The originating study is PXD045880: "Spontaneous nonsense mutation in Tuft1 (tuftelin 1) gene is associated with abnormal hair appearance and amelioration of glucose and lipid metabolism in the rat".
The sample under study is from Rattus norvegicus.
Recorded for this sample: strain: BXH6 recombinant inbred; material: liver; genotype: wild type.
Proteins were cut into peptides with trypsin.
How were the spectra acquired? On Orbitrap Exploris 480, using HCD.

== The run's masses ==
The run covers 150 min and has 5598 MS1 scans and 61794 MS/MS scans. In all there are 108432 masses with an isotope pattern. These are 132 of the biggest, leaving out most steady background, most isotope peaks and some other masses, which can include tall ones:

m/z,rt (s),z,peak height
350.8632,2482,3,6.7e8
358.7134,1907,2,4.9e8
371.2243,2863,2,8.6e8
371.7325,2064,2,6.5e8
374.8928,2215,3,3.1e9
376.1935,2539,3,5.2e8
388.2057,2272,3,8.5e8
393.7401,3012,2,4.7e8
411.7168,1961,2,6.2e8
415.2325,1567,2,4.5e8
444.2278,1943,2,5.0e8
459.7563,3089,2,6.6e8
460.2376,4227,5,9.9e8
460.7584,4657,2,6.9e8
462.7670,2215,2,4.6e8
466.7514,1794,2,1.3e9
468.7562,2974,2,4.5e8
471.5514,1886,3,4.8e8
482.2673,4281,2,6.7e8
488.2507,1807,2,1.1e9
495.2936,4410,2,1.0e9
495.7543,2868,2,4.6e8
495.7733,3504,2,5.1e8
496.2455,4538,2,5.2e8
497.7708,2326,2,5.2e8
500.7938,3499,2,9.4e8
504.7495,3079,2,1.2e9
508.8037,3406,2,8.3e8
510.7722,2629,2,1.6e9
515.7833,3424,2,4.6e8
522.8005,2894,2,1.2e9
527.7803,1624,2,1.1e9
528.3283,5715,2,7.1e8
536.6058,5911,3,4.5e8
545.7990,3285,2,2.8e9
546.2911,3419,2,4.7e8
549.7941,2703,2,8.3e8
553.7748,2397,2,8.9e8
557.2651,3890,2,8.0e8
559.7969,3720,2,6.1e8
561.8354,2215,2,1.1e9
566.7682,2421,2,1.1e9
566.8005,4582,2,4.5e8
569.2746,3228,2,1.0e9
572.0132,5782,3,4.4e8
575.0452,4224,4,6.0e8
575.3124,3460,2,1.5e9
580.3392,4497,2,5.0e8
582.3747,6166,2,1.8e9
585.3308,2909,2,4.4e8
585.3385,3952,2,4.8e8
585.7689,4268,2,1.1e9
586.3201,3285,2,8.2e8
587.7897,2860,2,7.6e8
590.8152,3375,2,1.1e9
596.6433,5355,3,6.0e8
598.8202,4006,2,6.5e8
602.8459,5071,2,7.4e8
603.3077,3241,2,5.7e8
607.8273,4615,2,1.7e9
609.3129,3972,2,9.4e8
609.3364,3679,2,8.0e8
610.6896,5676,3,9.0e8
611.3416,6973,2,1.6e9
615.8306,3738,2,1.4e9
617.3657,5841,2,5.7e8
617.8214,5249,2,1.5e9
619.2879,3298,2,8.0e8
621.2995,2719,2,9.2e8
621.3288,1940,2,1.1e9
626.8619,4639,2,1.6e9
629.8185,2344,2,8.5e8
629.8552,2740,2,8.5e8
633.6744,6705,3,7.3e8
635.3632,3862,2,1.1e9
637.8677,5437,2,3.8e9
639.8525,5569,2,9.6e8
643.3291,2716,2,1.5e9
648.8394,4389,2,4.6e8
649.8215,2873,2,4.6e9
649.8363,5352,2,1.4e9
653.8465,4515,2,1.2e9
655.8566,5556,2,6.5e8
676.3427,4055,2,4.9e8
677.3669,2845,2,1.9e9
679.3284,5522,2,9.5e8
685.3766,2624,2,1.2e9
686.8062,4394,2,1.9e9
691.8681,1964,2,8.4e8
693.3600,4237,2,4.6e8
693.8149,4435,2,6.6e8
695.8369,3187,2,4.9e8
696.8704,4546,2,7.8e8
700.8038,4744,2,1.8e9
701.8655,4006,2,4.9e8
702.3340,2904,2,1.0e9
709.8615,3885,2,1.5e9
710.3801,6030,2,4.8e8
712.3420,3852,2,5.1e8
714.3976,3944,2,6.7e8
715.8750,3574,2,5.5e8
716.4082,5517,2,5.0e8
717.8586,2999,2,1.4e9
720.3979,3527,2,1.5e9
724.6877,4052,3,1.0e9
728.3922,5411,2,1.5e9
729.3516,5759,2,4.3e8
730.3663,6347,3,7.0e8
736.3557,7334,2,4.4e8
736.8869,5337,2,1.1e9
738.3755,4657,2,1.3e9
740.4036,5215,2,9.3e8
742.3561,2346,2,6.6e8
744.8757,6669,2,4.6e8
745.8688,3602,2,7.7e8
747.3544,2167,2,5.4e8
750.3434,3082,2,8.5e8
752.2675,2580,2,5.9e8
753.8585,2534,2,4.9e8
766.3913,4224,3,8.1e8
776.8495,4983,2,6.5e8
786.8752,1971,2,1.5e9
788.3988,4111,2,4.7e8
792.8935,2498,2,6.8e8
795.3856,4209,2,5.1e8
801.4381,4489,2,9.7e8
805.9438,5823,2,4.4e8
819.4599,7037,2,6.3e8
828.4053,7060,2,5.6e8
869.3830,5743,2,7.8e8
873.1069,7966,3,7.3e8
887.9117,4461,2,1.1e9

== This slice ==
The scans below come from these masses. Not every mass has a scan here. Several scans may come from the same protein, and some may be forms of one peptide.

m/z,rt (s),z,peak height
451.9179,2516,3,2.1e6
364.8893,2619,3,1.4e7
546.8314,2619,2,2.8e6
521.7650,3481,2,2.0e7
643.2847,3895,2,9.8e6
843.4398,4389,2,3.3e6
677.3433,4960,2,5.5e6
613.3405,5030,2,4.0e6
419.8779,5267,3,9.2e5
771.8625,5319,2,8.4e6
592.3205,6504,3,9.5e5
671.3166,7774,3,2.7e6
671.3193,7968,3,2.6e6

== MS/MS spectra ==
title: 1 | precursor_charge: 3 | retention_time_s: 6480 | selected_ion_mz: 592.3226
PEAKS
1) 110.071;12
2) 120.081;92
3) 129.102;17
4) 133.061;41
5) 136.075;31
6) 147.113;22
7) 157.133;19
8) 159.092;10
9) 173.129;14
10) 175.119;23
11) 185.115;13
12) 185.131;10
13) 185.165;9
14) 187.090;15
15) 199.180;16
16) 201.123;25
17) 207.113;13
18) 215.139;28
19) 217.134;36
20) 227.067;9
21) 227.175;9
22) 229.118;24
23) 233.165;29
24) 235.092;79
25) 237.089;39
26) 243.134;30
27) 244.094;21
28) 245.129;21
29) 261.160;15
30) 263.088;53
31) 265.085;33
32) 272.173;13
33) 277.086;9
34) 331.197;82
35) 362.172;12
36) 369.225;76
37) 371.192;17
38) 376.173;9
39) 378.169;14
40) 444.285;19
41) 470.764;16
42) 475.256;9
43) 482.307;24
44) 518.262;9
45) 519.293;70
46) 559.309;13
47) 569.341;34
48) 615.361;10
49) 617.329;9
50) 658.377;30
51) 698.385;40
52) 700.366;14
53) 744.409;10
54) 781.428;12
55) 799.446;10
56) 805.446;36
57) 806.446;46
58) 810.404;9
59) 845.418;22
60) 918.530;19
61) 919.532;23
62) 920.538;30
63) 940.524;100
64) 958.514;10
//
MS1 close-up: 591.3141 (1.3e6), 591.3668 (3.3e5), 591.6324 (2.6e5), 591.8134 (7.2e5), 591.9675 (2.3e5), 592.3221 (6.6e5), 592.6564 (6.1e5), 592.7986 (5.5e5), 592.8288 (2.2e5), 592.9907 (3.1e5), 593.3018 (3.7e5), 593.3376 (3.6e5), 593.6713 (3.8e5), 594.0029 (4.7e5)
Assigned peaks: 175.119 [y1 +R]; 272.173 [y2 +P]; 369.225 [y3 +P]; 185.115 [y3²⁺]; 482.307 [y4 +I]; 569.341 [y5 +S]; 698.385 [y6 +E]; 845.418 [y7 +M(+15.99)]; 958.514 [y8 +L]; 243.134 [b2 +LE]; 371.192 [b3 +Q]; 518.262 [b4 +F]; 617.329 [b5 +V]; 799.446 [b7-H2O]; 215.139 [a2]; 120.081 [immonium F]
Peptide call: LEQFVSILM(+15.99)ESIPPR
Est. probability: 99%
From: Purine nucleoside phosphorylase (Pnp, P85973)
Likely interfering peptide: C(+45.99)LLFVDIPSK (2+, m/z 590.81): 147.113 [y1]; 263.088 [b2]; 331.197 [y3]; 376.173 [b3]; 444.285 [y4]; 559.309 [y5]; 658.377 [y6]; 805.446 [y7]; 918.530 [y8]

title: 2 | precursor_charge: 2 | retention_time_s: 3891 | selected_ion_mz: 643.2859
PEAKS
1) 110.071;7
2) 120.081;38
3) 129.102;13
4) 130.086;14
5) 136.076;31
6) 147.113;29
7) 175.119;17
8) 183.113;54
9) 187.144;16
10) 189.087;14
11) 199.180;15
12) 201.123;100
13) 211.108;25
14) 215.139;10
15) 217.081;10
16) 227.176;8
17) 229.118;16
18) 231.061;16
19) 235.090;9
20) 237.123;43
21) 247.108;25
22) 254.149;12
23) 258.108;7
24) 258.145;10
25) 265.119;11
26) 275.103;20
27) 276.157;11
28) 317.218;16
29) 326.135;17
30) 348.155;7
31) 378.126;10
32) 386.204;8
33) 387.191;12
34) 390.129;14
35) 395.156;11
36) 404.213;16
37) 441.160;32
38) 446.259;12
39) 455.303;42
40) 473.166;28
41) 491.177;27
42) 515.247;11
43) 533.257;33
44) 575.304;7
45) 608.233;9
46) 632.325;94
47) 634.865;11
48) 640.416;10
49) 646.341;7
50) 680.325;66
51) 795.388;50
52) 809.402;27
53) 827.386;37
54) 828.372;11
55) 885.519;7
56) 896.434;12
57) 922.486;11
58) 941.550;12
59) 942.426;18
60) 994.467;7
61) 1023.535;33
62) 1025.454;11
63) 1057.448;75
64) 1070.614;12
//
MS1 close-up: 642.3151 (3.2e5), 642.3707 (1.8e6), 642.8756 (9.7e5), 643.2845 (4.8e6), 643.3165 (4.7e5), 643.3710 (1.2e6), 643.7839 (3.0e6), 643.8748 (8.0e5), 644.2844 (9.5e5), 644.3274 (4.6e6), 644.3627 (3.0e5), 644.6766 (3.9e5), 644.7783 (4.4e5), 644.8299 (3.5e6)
Assigned peaks: 147.113 [y1 +K]; 317.218 [y3 +GL]; 446.259 [y4 +E]; 575.304 [y5 +E]; 632.325 [y6 +G]; 795.388 [y7 +Y]; 896.434 [y8 +T]; 275.103 [b2 +(-17.03)-QY]; 390.129 [b3 +D]; 491.177 [b4 +T]; 129.102 [y1-H2O]; 130.086 [y1-NH3]; 473.166 [b4-H2O]; 247.108 [a2]; 136.076 [immonium Y]
Peptide call: (-17.03)-QYDTYGEEGLK
Est. probability: 99%
From: DnaJ homolog subfamily B member 11 (Dnajb11, Q6TUG0)
Likely interfering peptide: EVDDFFEQEK (2+, m/z 643.28): 229.118 [b2]; 276.157 [y2]; 404.213 [y3]; 533.257 [y4]; 680.325 [y5]; 942.426 [y7]; 1057.448 [y8]

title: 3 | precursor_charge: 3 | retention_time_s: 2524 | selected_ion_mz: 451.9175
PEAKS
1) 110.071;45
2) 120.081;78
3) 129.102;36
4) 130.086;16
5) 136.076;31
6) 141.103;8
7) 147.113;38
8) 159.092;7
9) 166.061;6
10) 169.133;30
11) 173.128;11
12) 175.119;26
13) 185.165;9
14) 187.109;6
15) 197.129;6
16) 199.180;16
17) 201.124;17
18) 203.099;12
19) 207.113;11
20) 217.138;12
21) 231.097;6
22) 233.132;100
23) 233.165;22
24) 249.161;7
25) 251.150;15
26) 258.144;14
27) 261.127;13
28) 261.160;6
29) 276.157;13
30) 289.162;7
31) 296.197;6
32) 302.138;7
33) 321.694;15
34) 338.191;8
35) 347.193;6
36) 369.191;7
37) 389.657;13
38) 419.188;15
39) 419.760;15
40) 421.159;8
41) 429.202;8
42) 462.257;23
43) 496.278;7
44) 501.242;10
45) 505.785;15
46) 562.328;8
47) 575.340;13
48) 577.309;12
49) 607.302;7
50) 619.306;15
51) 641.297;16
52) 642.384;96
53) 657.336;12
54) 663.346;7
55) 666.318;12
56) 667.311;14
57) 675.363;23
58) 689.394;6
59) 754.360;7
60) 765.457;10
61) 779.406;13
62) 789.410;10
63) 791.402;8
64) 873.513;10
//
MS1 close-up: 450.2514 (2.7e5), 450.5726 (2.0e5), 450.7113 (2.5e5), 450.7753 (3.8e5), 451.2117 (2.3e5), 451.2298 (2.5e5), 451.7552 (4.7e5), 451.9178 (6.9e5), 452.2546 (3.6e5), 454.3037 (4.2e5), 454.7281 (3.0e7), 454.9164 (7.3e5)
Assigned peaks: 147.113 [y1 +K]; 276.157 [y2 +E]; 462.257 [y4 +SV]; 575.340 [y5 +I]; 873.513 [y8 +GQL]; 505.785 [y9²⁺ +H]; 562.328 [y10²⁺ +L]; 231.097 [b2 +TE]; 666.318 [b6]; 779.406 [b7 +L]; 129.102 [y1-H2O]; 130.086 [y1-NH3]; 258.144 [y2-H2O]; 110.071 [immonium H]
Peptide call: TELHGQLISVEK
Est. probability: 99%
From: SAFB-like transcription modulator (Sltm, A0A0G2K904)

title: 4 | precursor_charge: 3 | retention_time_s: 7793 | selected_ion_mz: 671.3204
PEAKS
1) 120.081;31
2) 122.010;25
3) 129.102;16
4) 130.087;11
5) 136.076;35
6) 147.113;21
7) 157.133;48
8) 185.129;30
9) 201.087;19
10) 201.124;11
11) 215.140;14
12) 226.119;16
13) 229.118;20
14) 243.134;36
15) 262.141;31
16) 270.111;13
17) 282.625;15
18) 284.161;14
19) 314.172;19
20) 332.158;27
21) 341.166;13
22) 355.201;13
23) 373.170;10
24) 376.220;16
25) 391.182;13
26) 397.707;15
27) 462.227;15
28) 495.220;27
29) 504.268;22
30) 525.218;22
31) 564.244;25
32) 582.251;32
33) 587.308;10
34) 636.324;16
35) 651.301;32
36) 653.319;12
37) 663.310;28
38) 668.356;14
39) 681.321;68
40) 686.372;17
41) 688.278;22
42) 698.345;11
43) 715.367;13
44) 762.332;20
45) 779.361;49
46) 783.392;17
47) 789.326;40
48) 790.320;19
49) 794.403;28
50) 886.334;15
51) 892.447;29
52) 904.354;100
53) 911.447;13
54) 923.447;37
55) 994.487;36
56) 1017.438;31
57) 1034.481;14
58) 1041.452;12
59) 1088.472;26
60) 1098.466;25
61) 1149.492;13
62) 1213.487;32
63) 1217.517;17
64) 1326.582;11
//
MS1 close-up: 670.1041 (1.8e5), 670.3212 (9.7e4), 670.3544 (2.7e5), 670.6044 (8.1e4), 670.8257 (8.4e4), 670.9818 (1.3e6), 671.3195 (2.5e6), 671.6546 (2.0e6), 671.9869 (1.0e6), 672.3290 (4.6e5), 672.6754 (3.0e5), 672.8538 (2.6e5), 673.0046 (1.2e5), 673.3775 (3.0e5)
Assigned peaks: 147.113 [y1 +K]; 262.141 [y2 +D]; 391.182 [y3 +E]; 504.268 [y4 +L]; 651.301 [y5 +M(+15.99)]; 779.361 [y6 +Q]; 892.447 [y7 +L]; 1041.452 [y8 +C(+45.99)]; 1098.466 [y9 +G]; 1213.487 [y10 +D]; 1326.582 [y11 +L]; 185.129 [b2 +LA]; 686.372 [b7]; 129.102 [y1-H2O]; 130.087 [y1-NH3]; 373.170 [y3-H2O]; 587.308 [y5-CH4SO]; 715.367 [y6-CH4SO]; 762.332 [y6-NH3]; 1149.492 [y10-CH4SO]; 355.201 [b4-H2O]; 668.356 [b7-H2O]; 157.133 [a2]; 314.172 [internal LAE]
Peptide call: LASTLAELDGC(+45.99)LQM(+15.99)LEDK
Est. probability: 99%
From: glutathione transferase (Gstt3, A0A8I6GKZ0)

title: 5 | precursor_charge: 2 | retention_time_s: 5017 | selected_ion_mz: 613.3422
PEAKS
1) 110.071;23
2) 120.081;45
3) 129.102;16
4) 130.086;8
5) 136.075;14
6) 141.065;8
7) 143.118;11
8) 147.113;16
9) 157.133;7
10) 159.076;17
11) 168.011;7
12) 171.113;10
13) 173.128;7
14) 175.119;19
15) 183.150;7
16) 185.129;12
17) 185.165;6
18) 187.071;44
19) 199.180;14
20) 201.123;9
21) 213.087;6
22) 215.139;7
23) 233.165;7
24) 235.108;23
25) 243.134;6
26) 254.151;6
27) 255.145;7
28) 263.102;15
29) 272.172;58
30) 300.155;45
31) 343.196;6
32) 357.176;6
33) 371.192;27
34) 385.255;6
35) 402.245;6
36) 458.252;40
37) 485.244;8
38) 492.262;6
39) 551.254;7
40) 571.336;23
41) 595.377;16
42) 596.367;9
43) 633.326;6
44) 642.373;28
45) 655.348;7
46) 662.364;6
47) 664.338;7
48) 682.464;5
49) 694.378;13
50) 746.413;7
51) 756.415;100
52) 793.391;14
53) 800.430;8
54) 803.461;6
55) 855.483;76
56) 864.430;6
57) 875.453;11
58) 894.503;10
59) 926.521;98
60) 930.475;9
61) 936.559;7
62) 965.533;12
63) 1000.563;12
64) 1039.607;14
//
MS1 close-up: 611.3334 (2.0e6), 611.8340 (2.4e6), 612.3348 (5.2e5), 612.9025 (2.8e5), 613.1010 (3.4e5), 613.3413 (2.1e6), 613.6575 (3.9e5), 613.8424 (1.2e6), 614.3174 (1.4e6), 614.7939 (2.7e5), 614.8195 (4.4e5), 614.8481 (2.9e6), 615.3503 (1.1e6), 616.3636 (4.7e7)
Assigned peaks: 175.119 [y1 +R]; 272.172 [y2 +P]; 458.252 [y3 +W]; 571.336 [y4 +L]; 642.373 [y5 +A]; 756.415 [y6 +N]; 855.483 [y7 +V]; 926.521 [y8 +A]; 1039.607 [y9 +I]; 187.071 [b2 +GE]; 300.155 [b3 +I]; 371.192 [b4 +A]; 255.145 [y2-NH3]; 159.076 [a2]; 343.196 [a4]; 143.118 [internal AV-CO]; 157.133 [internal IA-CO]; 171.113 [internal AV]; 185.129 [internal IA]; 215.139 [internal EI-CO]; 243.134 [internal EI]
Peptide call: GEIAVNALWPR
Est. probability: 99%
From: Hydroxysteroid dehydrogenase-like protein 2 (Hsdl2, Q4V8F9)

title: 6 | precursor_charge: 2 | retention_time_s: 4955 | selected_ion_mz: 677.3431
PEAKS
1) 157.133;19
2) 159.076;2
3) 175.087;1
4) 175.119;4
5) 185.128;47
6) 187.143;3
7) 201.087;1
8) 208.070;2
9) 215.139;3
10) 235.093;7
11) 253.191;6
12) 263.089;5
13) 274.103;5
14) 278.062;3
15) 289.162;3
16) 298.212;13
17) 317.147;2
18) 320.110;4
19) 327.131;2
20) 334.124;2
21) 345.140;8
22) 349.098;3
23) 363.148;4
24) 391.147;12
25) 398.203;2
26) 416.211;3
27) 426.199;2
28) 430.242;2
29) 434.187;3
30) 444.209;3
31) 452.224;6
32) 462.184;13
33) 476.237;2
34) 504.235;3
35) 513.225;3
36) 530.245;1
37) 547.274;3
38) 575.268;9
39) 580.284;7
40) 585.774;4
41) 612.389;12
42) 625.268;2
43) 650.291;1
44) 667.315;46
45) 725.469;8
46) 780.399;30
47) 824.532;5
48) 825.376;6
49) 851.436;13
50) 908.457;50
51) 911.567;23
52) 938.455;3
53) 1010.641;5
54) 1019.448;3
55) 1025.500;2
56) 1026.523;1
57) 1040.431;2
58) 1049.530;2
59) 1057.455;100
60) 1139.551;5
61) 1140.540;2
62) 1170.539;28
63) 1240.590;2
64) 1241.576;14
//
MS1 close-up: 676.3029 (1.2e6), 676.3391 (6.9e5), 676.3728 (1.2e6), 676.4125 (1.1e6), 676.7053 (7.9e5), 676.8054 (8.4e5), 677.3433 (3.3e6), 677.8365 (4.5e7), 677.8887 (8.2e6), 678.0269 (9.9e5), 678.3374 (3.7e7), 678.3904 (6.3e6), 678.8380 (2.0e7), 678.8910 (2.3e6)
Assigned peaks: 625.268 [y5]; 825.376 [y7 +TV]; 938.455 [y8 +L]; 1025.500 [y9 +S]; 1139.551 [y10 +N]; 1240.590 [y11 +T]; 215.139 [b2 +IT]; 416.211 [b4 +NS]; 398.203 [b4-H2O]; 187.143 [a2]
Peptide call: ITNSLTVLC(+45.99)SEK
Est. probability: 90%
From: Eukaryotic translation initiation factor 3 subunit J (Eif3j, A0JPM9)
Likely interfering peptide: IAIC(+45.99)GAISQYNR (2+, m/z 677.84): 175.119 [y1]; 185.128 [b2]; 289.162 [y2]; 298.212 [b3]; 452.224 [y3]; 575.268 [b6]; 580.284 [y4]; 667.315 [y5]; 780.399 [y6]; 851.436 [y7]; 908.457 [y8]; 1057.455 [y9]; 1170.539 [y10]; 1241.576 [y11]

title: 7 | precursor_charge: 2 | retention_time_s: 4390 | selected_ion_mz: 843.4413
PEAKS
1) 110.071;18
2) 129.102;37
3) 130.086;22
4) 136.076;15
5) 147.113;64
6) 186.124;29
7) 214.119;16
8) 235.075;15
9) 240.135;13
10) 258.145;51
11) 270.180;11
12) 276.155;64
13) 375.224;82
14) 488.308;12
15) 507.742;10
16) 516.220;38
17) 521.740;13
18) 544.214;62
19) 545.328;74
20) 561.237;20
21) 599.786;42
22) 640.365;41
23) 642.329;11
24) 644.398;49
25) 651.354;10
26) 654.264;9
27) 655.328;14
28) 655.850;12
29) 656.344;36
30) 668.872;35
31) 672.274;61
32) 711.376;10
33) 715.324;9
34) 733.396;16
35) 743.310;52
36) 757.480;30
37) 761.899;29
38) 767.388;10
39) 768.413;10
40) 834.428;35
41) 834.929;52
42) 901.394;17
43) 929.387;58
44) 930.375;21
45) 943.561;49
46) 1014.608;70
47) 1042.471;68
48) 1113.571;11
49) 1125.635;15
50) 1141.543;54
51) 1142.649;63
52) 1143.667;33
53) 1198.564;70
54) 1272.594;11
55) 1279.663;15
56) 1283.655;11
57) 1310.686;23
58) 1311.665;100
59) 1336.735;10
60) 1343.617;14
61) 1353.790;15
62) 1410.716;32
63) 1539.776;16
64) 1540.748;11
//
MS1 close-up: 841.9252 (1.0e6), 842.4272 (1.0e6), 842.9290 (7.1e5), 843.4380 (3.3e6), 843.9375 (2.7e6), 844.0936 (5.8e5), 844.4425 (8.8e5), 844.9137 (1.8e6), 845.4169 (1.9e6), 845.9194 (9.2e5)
Assigned peaks: 147.113 [y1 +K]; 276.155 [y2 +E]; 375.224 [y3 +V]; 488.308 [y4 +I]; 545.328 [y5 +G]; 644.398 [y6 +V]; 757.480 [y7 +I]; 943.561 [y8 +W]; 1142.649 [y10 +QA]; 640.365 [y11²⁺ +H]; 1336.735 [y12 +G]; 668.872 [y12²⁺]; 733.396 [y13²⁺ +E]; 761.899 [y14²⁺ +G]; 544.214 [b5]; 672.274 [b6 +Q]; 743.310 [b7 +A]; 929.387 [b8 +W]; 1042.471 [b9 +I]; 521.740 [b9²⁺]; 1141.543 [b10 +V]; 1198.564 [b11 +G]; 599.786 [b11²⁺]; 1410.716 [b13 +IV]; 129.102 [y1-H2O]; 130.086 [y1-NH3]; 258.145 [y2-H2O]; 1125.635 [y10-NH3]; 654.264 [b6-H2O]; 516.220 [a5]; 901.394 [a8]; 834.428 [parent-H2O²⁺]; 834.929 [parent-NH3²⁺]; 270.180 [internal IVG]; 110.071 [immonium H]; 136.076 [immonium Y]
Peptide call: YGEGHQAWIVGIVEK
Est. probability: 99%
From: Selenide, water dikinase 2 (rCG_40148, A0A8I6AUE8)

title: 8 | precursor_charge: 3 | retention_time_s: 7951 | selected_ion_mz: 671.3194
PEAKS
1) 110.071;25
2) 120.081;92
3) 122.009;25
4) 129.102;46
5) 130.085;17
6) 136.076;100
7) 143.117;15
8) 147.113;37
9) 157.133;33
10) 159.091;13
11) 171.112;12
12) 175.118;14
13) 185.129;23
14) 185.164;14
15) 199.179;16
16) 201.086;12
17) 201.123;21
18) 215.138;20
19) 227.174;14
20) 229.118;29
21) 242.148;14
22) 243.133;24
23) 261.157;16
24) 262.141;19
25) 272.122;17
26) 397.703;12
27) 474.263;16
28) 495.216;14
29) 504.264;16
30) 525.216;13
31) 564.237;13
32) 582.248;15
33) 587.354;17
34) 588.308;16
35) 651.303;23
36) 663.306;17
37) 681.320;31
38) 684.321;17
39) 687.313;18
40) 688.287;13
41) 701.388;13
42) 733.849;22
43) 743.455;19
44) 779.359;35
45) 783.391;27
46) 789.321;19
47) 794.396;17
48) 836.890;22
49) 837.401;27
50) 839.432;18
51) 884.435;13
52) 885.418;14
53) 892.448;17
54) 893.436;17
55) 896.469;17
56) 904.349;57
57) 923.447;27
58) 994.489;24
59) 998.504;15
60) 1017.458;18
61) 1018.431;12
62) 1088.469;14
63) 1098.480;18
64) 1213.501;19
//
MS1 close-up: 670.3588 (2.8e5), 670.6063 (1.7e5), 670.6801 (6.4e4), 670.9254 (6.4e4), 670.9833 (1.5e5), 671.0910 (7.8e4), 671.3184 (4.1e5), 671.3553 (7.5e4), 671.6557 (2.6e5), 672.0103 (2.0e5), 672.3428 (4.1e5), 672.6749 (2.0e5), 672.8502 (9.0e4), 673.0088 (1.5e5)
Same precursor as scan 4, but 3 min later. Shared peaks include that scan's y1, y2, y4, y5, y6, y7, y9 and y10.
Assigned peaks: 147.113 [y1 +K]; 262.141 [y2 +D]; 504.264 [y4 +LE]; 651.303 [y5 +M(+15.99)]; 779.359 [y6 +Q]; 892.448 [y7 +L]; 1098.480 [y9 +GC(+45.99)]; 1213.501 [y10 +D]; 185.129 [b2 +LA]; 129.102 [y1-H2O]; 130.085 [y1-NH3]; 896.469 [b9-H2O]; 157.133 [a2]
Peptide call: LASTLAELDGC(+45.99)LQM(+15.99)LEDK
Est. probability: 99%
From: glutathione transferase (Gstt3, A0A8I6GKZ0)

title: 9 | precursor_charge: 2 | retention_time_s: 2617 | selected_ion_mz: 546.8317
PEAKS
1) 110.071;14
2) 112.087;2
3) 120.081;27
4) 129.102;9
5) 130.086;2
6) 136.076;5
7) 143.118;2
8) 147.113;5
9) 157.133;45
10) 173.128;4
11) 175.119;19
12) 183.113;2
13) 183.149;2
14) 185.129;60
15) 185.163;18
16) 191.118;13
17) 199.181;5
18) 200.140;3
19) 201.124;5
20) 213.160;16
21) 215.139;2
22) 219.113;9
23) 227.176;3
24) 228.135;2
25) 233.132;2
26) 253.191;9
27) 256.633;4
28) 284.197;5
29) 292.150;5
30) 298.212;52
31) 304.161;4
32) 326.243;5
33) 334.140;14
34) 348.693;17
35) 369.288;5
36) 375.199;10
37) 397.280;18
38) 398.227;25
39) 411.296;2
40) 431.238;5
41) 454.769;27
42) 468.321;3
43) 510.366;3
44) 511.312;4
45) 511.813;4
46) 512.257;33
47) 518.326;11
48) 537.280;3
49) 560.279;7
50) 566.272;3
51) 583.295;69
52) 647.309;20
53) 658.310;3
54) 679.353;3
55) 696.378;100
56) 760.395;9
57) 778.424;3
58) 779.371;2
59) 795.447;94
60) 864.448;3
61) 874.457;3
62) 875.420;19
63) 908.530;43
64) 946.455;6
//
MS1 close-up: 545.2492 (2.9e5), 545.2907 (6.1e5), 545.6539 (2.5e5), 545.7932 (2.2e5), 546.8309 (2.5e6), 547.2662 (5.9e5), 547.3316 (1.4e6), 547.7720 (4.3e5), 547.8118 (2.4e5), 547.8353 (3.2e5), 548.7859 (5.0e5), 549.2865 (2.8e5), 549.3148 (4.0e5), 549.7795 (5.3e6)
Assigned peaks: 175.119 [y1 +R]; 304.161 [y2 +E]; 375.199 [y3 +A]; 512.257 [y4 +H]; 583.295 [y5 +A]; 292.150 [y5²⁺]; 696.378 [y6 +L]; 348.693 [y6²⁺]; 795.447 [y7 +V]; 398.227 [y7²⁺]; 908.530 [y8 +I]; 454.769 [y8²⁺]; 511.312 [y9²⁺ +L]; 185.129 [b2 +AL]; 298.212 [b3 +I]; 397.280 [b4 +V]; 510.366 [b5 +L]; 566.272 [y5-NH3]; 679.353 [y6-NH3]; 778.424 [y7-NH3]; 157.133 [a2]; 369.288 [a4]; 185.163 [internal IV-CO]; 199.181 [internal LI-CO]; 213.160 [internal IV]; 227.176 [internal LI]; 284.197 [internal VLA]; 326.243 [internal LIV]; 110.071 [immonium H]; 112.087 [immonium R-NH3]; 511.813 [y9²⁺ 13C]
Peptide call: ALIVLAHAER
Est. probability: 99%
From: NAD(P)H dehydrogenase [quinone] 1 (Nqo1, P05982)
Likely interfering peptide: FADLSEAANR (2+, m/z 547.27): 219.113 [b2]; 334.140 [b3]; 431.238 [y4]; 560.279 [y5]; 647.309 [y6]; 760.395 [y7]; 875.420 [y8]; 946.455 [y9]

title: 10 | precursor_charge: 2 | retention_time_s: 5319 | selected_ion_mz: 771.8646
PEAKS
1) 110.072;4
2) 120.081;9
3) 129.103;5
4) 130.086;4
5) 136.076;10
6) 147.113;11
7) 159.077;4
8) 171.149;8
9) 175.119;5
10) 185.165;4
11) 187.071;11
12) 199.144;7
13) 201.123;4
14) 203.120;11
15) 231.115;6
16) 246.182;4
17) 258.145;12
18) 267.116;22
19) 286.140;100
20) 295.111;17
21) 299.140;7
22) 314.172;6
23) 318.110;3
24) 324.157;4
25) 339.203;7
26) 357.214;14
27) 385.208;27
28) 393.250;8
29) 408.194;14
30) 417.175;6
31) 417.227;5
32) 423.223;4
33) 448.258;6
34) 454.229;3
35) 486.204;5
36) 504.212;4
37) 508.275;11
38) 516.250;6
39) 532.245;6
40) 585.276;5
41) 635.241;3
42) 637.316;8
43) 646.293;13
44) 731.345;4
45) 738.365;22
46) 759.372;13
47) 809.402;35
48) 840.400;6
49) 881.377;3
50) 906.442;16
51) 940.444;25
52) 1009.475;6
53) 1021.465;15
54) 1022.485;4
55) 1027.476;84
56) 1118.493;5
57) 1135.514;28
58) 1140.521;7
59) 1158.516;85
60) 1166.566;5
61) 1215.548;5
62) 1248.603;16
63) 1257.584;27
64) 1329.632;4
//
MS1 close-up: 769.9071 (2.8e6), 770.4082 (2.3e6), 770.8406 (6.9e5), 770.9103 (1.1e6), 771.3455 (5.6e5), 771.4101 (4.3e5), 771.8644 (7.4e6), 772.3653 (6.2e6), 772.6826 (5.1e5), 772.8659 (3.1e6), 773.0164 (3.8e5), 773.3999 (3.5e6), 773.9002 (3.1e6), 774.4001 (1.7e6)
Assigned peaks: 147.113 [y1 +K]; 246.182 [y2 +V]; 393.250 [y3 +F]; 508.275 [y4 +D]; 637.316 [y5 +E]; 738.365 [y6 +T]; 809.402 [y7 +A]; 940.444 [y8 +M]; 1027.476 [y9 +S]; 1158.516 [y10 +M]; 1257.584 [y11 +V]; 187.071 [b2 +AD]; 286.140 [b3 +V]; 385.208 [b4 +V]; 516.250 [b5 +M]; 129.103 [y1-H2O]; 130.086 [y1-NH3]; 159.077 [a2]; 258.145 [a3]; 357.214 [a4]; 171.149 [internal VV-CO]; 199.144 [internal VV]; 203.120 [internal VM-CO]; 231.115 [internal VM]; 314.172 [internal DVV]; 120.081 [immonium F]
Peptide call: ADVVMSMATEDFVK
Est. probability: 99%
From: Hydroxysteroid dehydrogenase-like protein 2 (Hsdl2, Q4V8F9)
Likely interfering peptide: M(+15.99)FLNDFLNDQNR (2+, m/z 771.86): 175.119 [y1]; 295.111 [b2]; 408.194 [b3]; 532.245 [y4]; 646.293 [y5]; 759.372 [y6]; 906.442 [y7]; 1021.465 [y8]; 1135.514 [y9]; 1248.603 [y10]

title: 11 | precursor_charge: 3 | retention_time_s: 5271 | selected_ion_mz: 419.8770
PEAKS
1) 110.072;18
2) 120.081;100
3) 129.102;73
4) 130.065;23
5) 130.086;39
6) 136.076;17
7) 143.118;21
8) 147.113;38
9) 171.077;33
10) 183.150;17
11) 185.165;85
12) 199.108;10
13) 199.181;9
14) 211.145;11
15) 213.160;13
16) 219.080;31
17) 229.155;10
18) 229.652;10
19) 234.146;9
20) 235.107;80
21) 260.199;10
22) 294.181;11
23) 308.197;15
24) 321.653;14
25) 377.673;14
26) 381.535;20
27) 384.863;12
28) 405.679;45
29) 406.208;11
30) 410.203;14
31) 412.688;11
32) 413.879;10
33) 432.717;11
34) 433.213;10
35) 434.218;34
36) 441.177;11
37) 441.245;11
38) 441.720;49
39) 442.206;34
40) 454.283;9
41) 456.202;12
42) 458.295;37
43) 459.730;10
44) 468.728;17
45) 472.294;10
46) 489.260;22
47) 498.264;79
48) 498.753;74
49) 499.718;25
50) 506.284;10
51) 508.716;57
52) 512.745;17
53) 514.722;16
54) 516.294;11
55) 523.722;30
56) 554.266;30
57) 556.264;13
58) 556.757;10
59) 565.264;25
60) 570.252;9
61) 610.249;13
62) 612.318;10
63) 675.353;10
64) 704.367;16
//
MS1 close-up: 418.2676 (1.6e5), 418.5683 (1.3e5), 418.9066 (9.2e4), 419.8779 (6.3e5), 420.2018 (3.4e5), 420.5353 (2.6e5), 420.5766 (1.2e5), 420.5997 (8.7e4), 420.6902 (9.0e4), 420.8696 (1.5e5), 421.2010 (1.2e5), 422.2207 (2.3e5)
Assigned peaks: 147.113 [y1 +K]; 260.199 [y2 +L]; 458.295 [y4 +PT]; 229.652 [y4²⁺]; 704.367 [y6 +MD]; 506.284 [y9²⁺ +PPL]; 381.535 [y10³⁺ +M]; 441.177 [b4]; 554.266 [b5 +L]; 129.102 [y1-H2O]; 130.086 [y1-NH3]; 219.080 [a2]; 413.879 [parent-H2O³⁺]
Peptide call: DMPPLMDPTLK
Est. probability: 90%
From: glutathione transferase (Gstt3, A0A8I6GKZ0)

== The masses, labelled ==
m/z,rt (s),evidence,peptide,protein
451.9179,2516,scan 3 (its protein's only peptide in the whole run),TELHGQLISVEK,Sltm (rests on one peptide)
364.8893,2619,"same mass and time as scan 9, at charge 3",ALIVLAHAER,Nqo1
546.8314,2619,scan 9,ALIVLAHAER,Nqo1
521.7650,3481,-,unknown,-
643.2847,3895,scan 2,(-17.03)-QYDTYGEEGLK,Dnajb11
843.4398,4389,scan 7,YGEGHQAWIVGIVEK,"Selenide, water dikinase 2 (A0A8I6AUE8)"
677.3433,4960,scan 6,ITNSLTVLC(+45.99)SEK,Eif3j
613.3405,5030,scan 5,GEIAVNALWPR,Hsdl2
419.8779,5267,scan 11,DMPPLMDPTLK,Gstt3
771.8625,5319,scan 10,ADVVMSMATEDFVK,Hsdl2
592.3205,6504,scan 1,LEQFVSILM(+15.99)ESIPPR,Pnp
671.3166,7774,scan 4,LASTLAELDGC(+45.99)LQM(+15.99)LEDK,Gstt3
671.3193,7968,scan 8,LASTLAELDGC(+45.99)LQM(+15.99)LEDK,Gstt3

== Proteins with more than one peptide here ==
- Scans 4, 8 and 11: 2 peptides of glutathione transferase (Gstt3, A0A8I6GKZ0). These scans cover residues 190-207 and 276-286 of its 298 residues.
- Scans 5 and 10: 2 peptides of Hydroxysteroid dehydrogenase-like protein 2 (Hsdl2, Q4V8F9). These scans cover residues 188-198 and 471-484 of its 524 residues.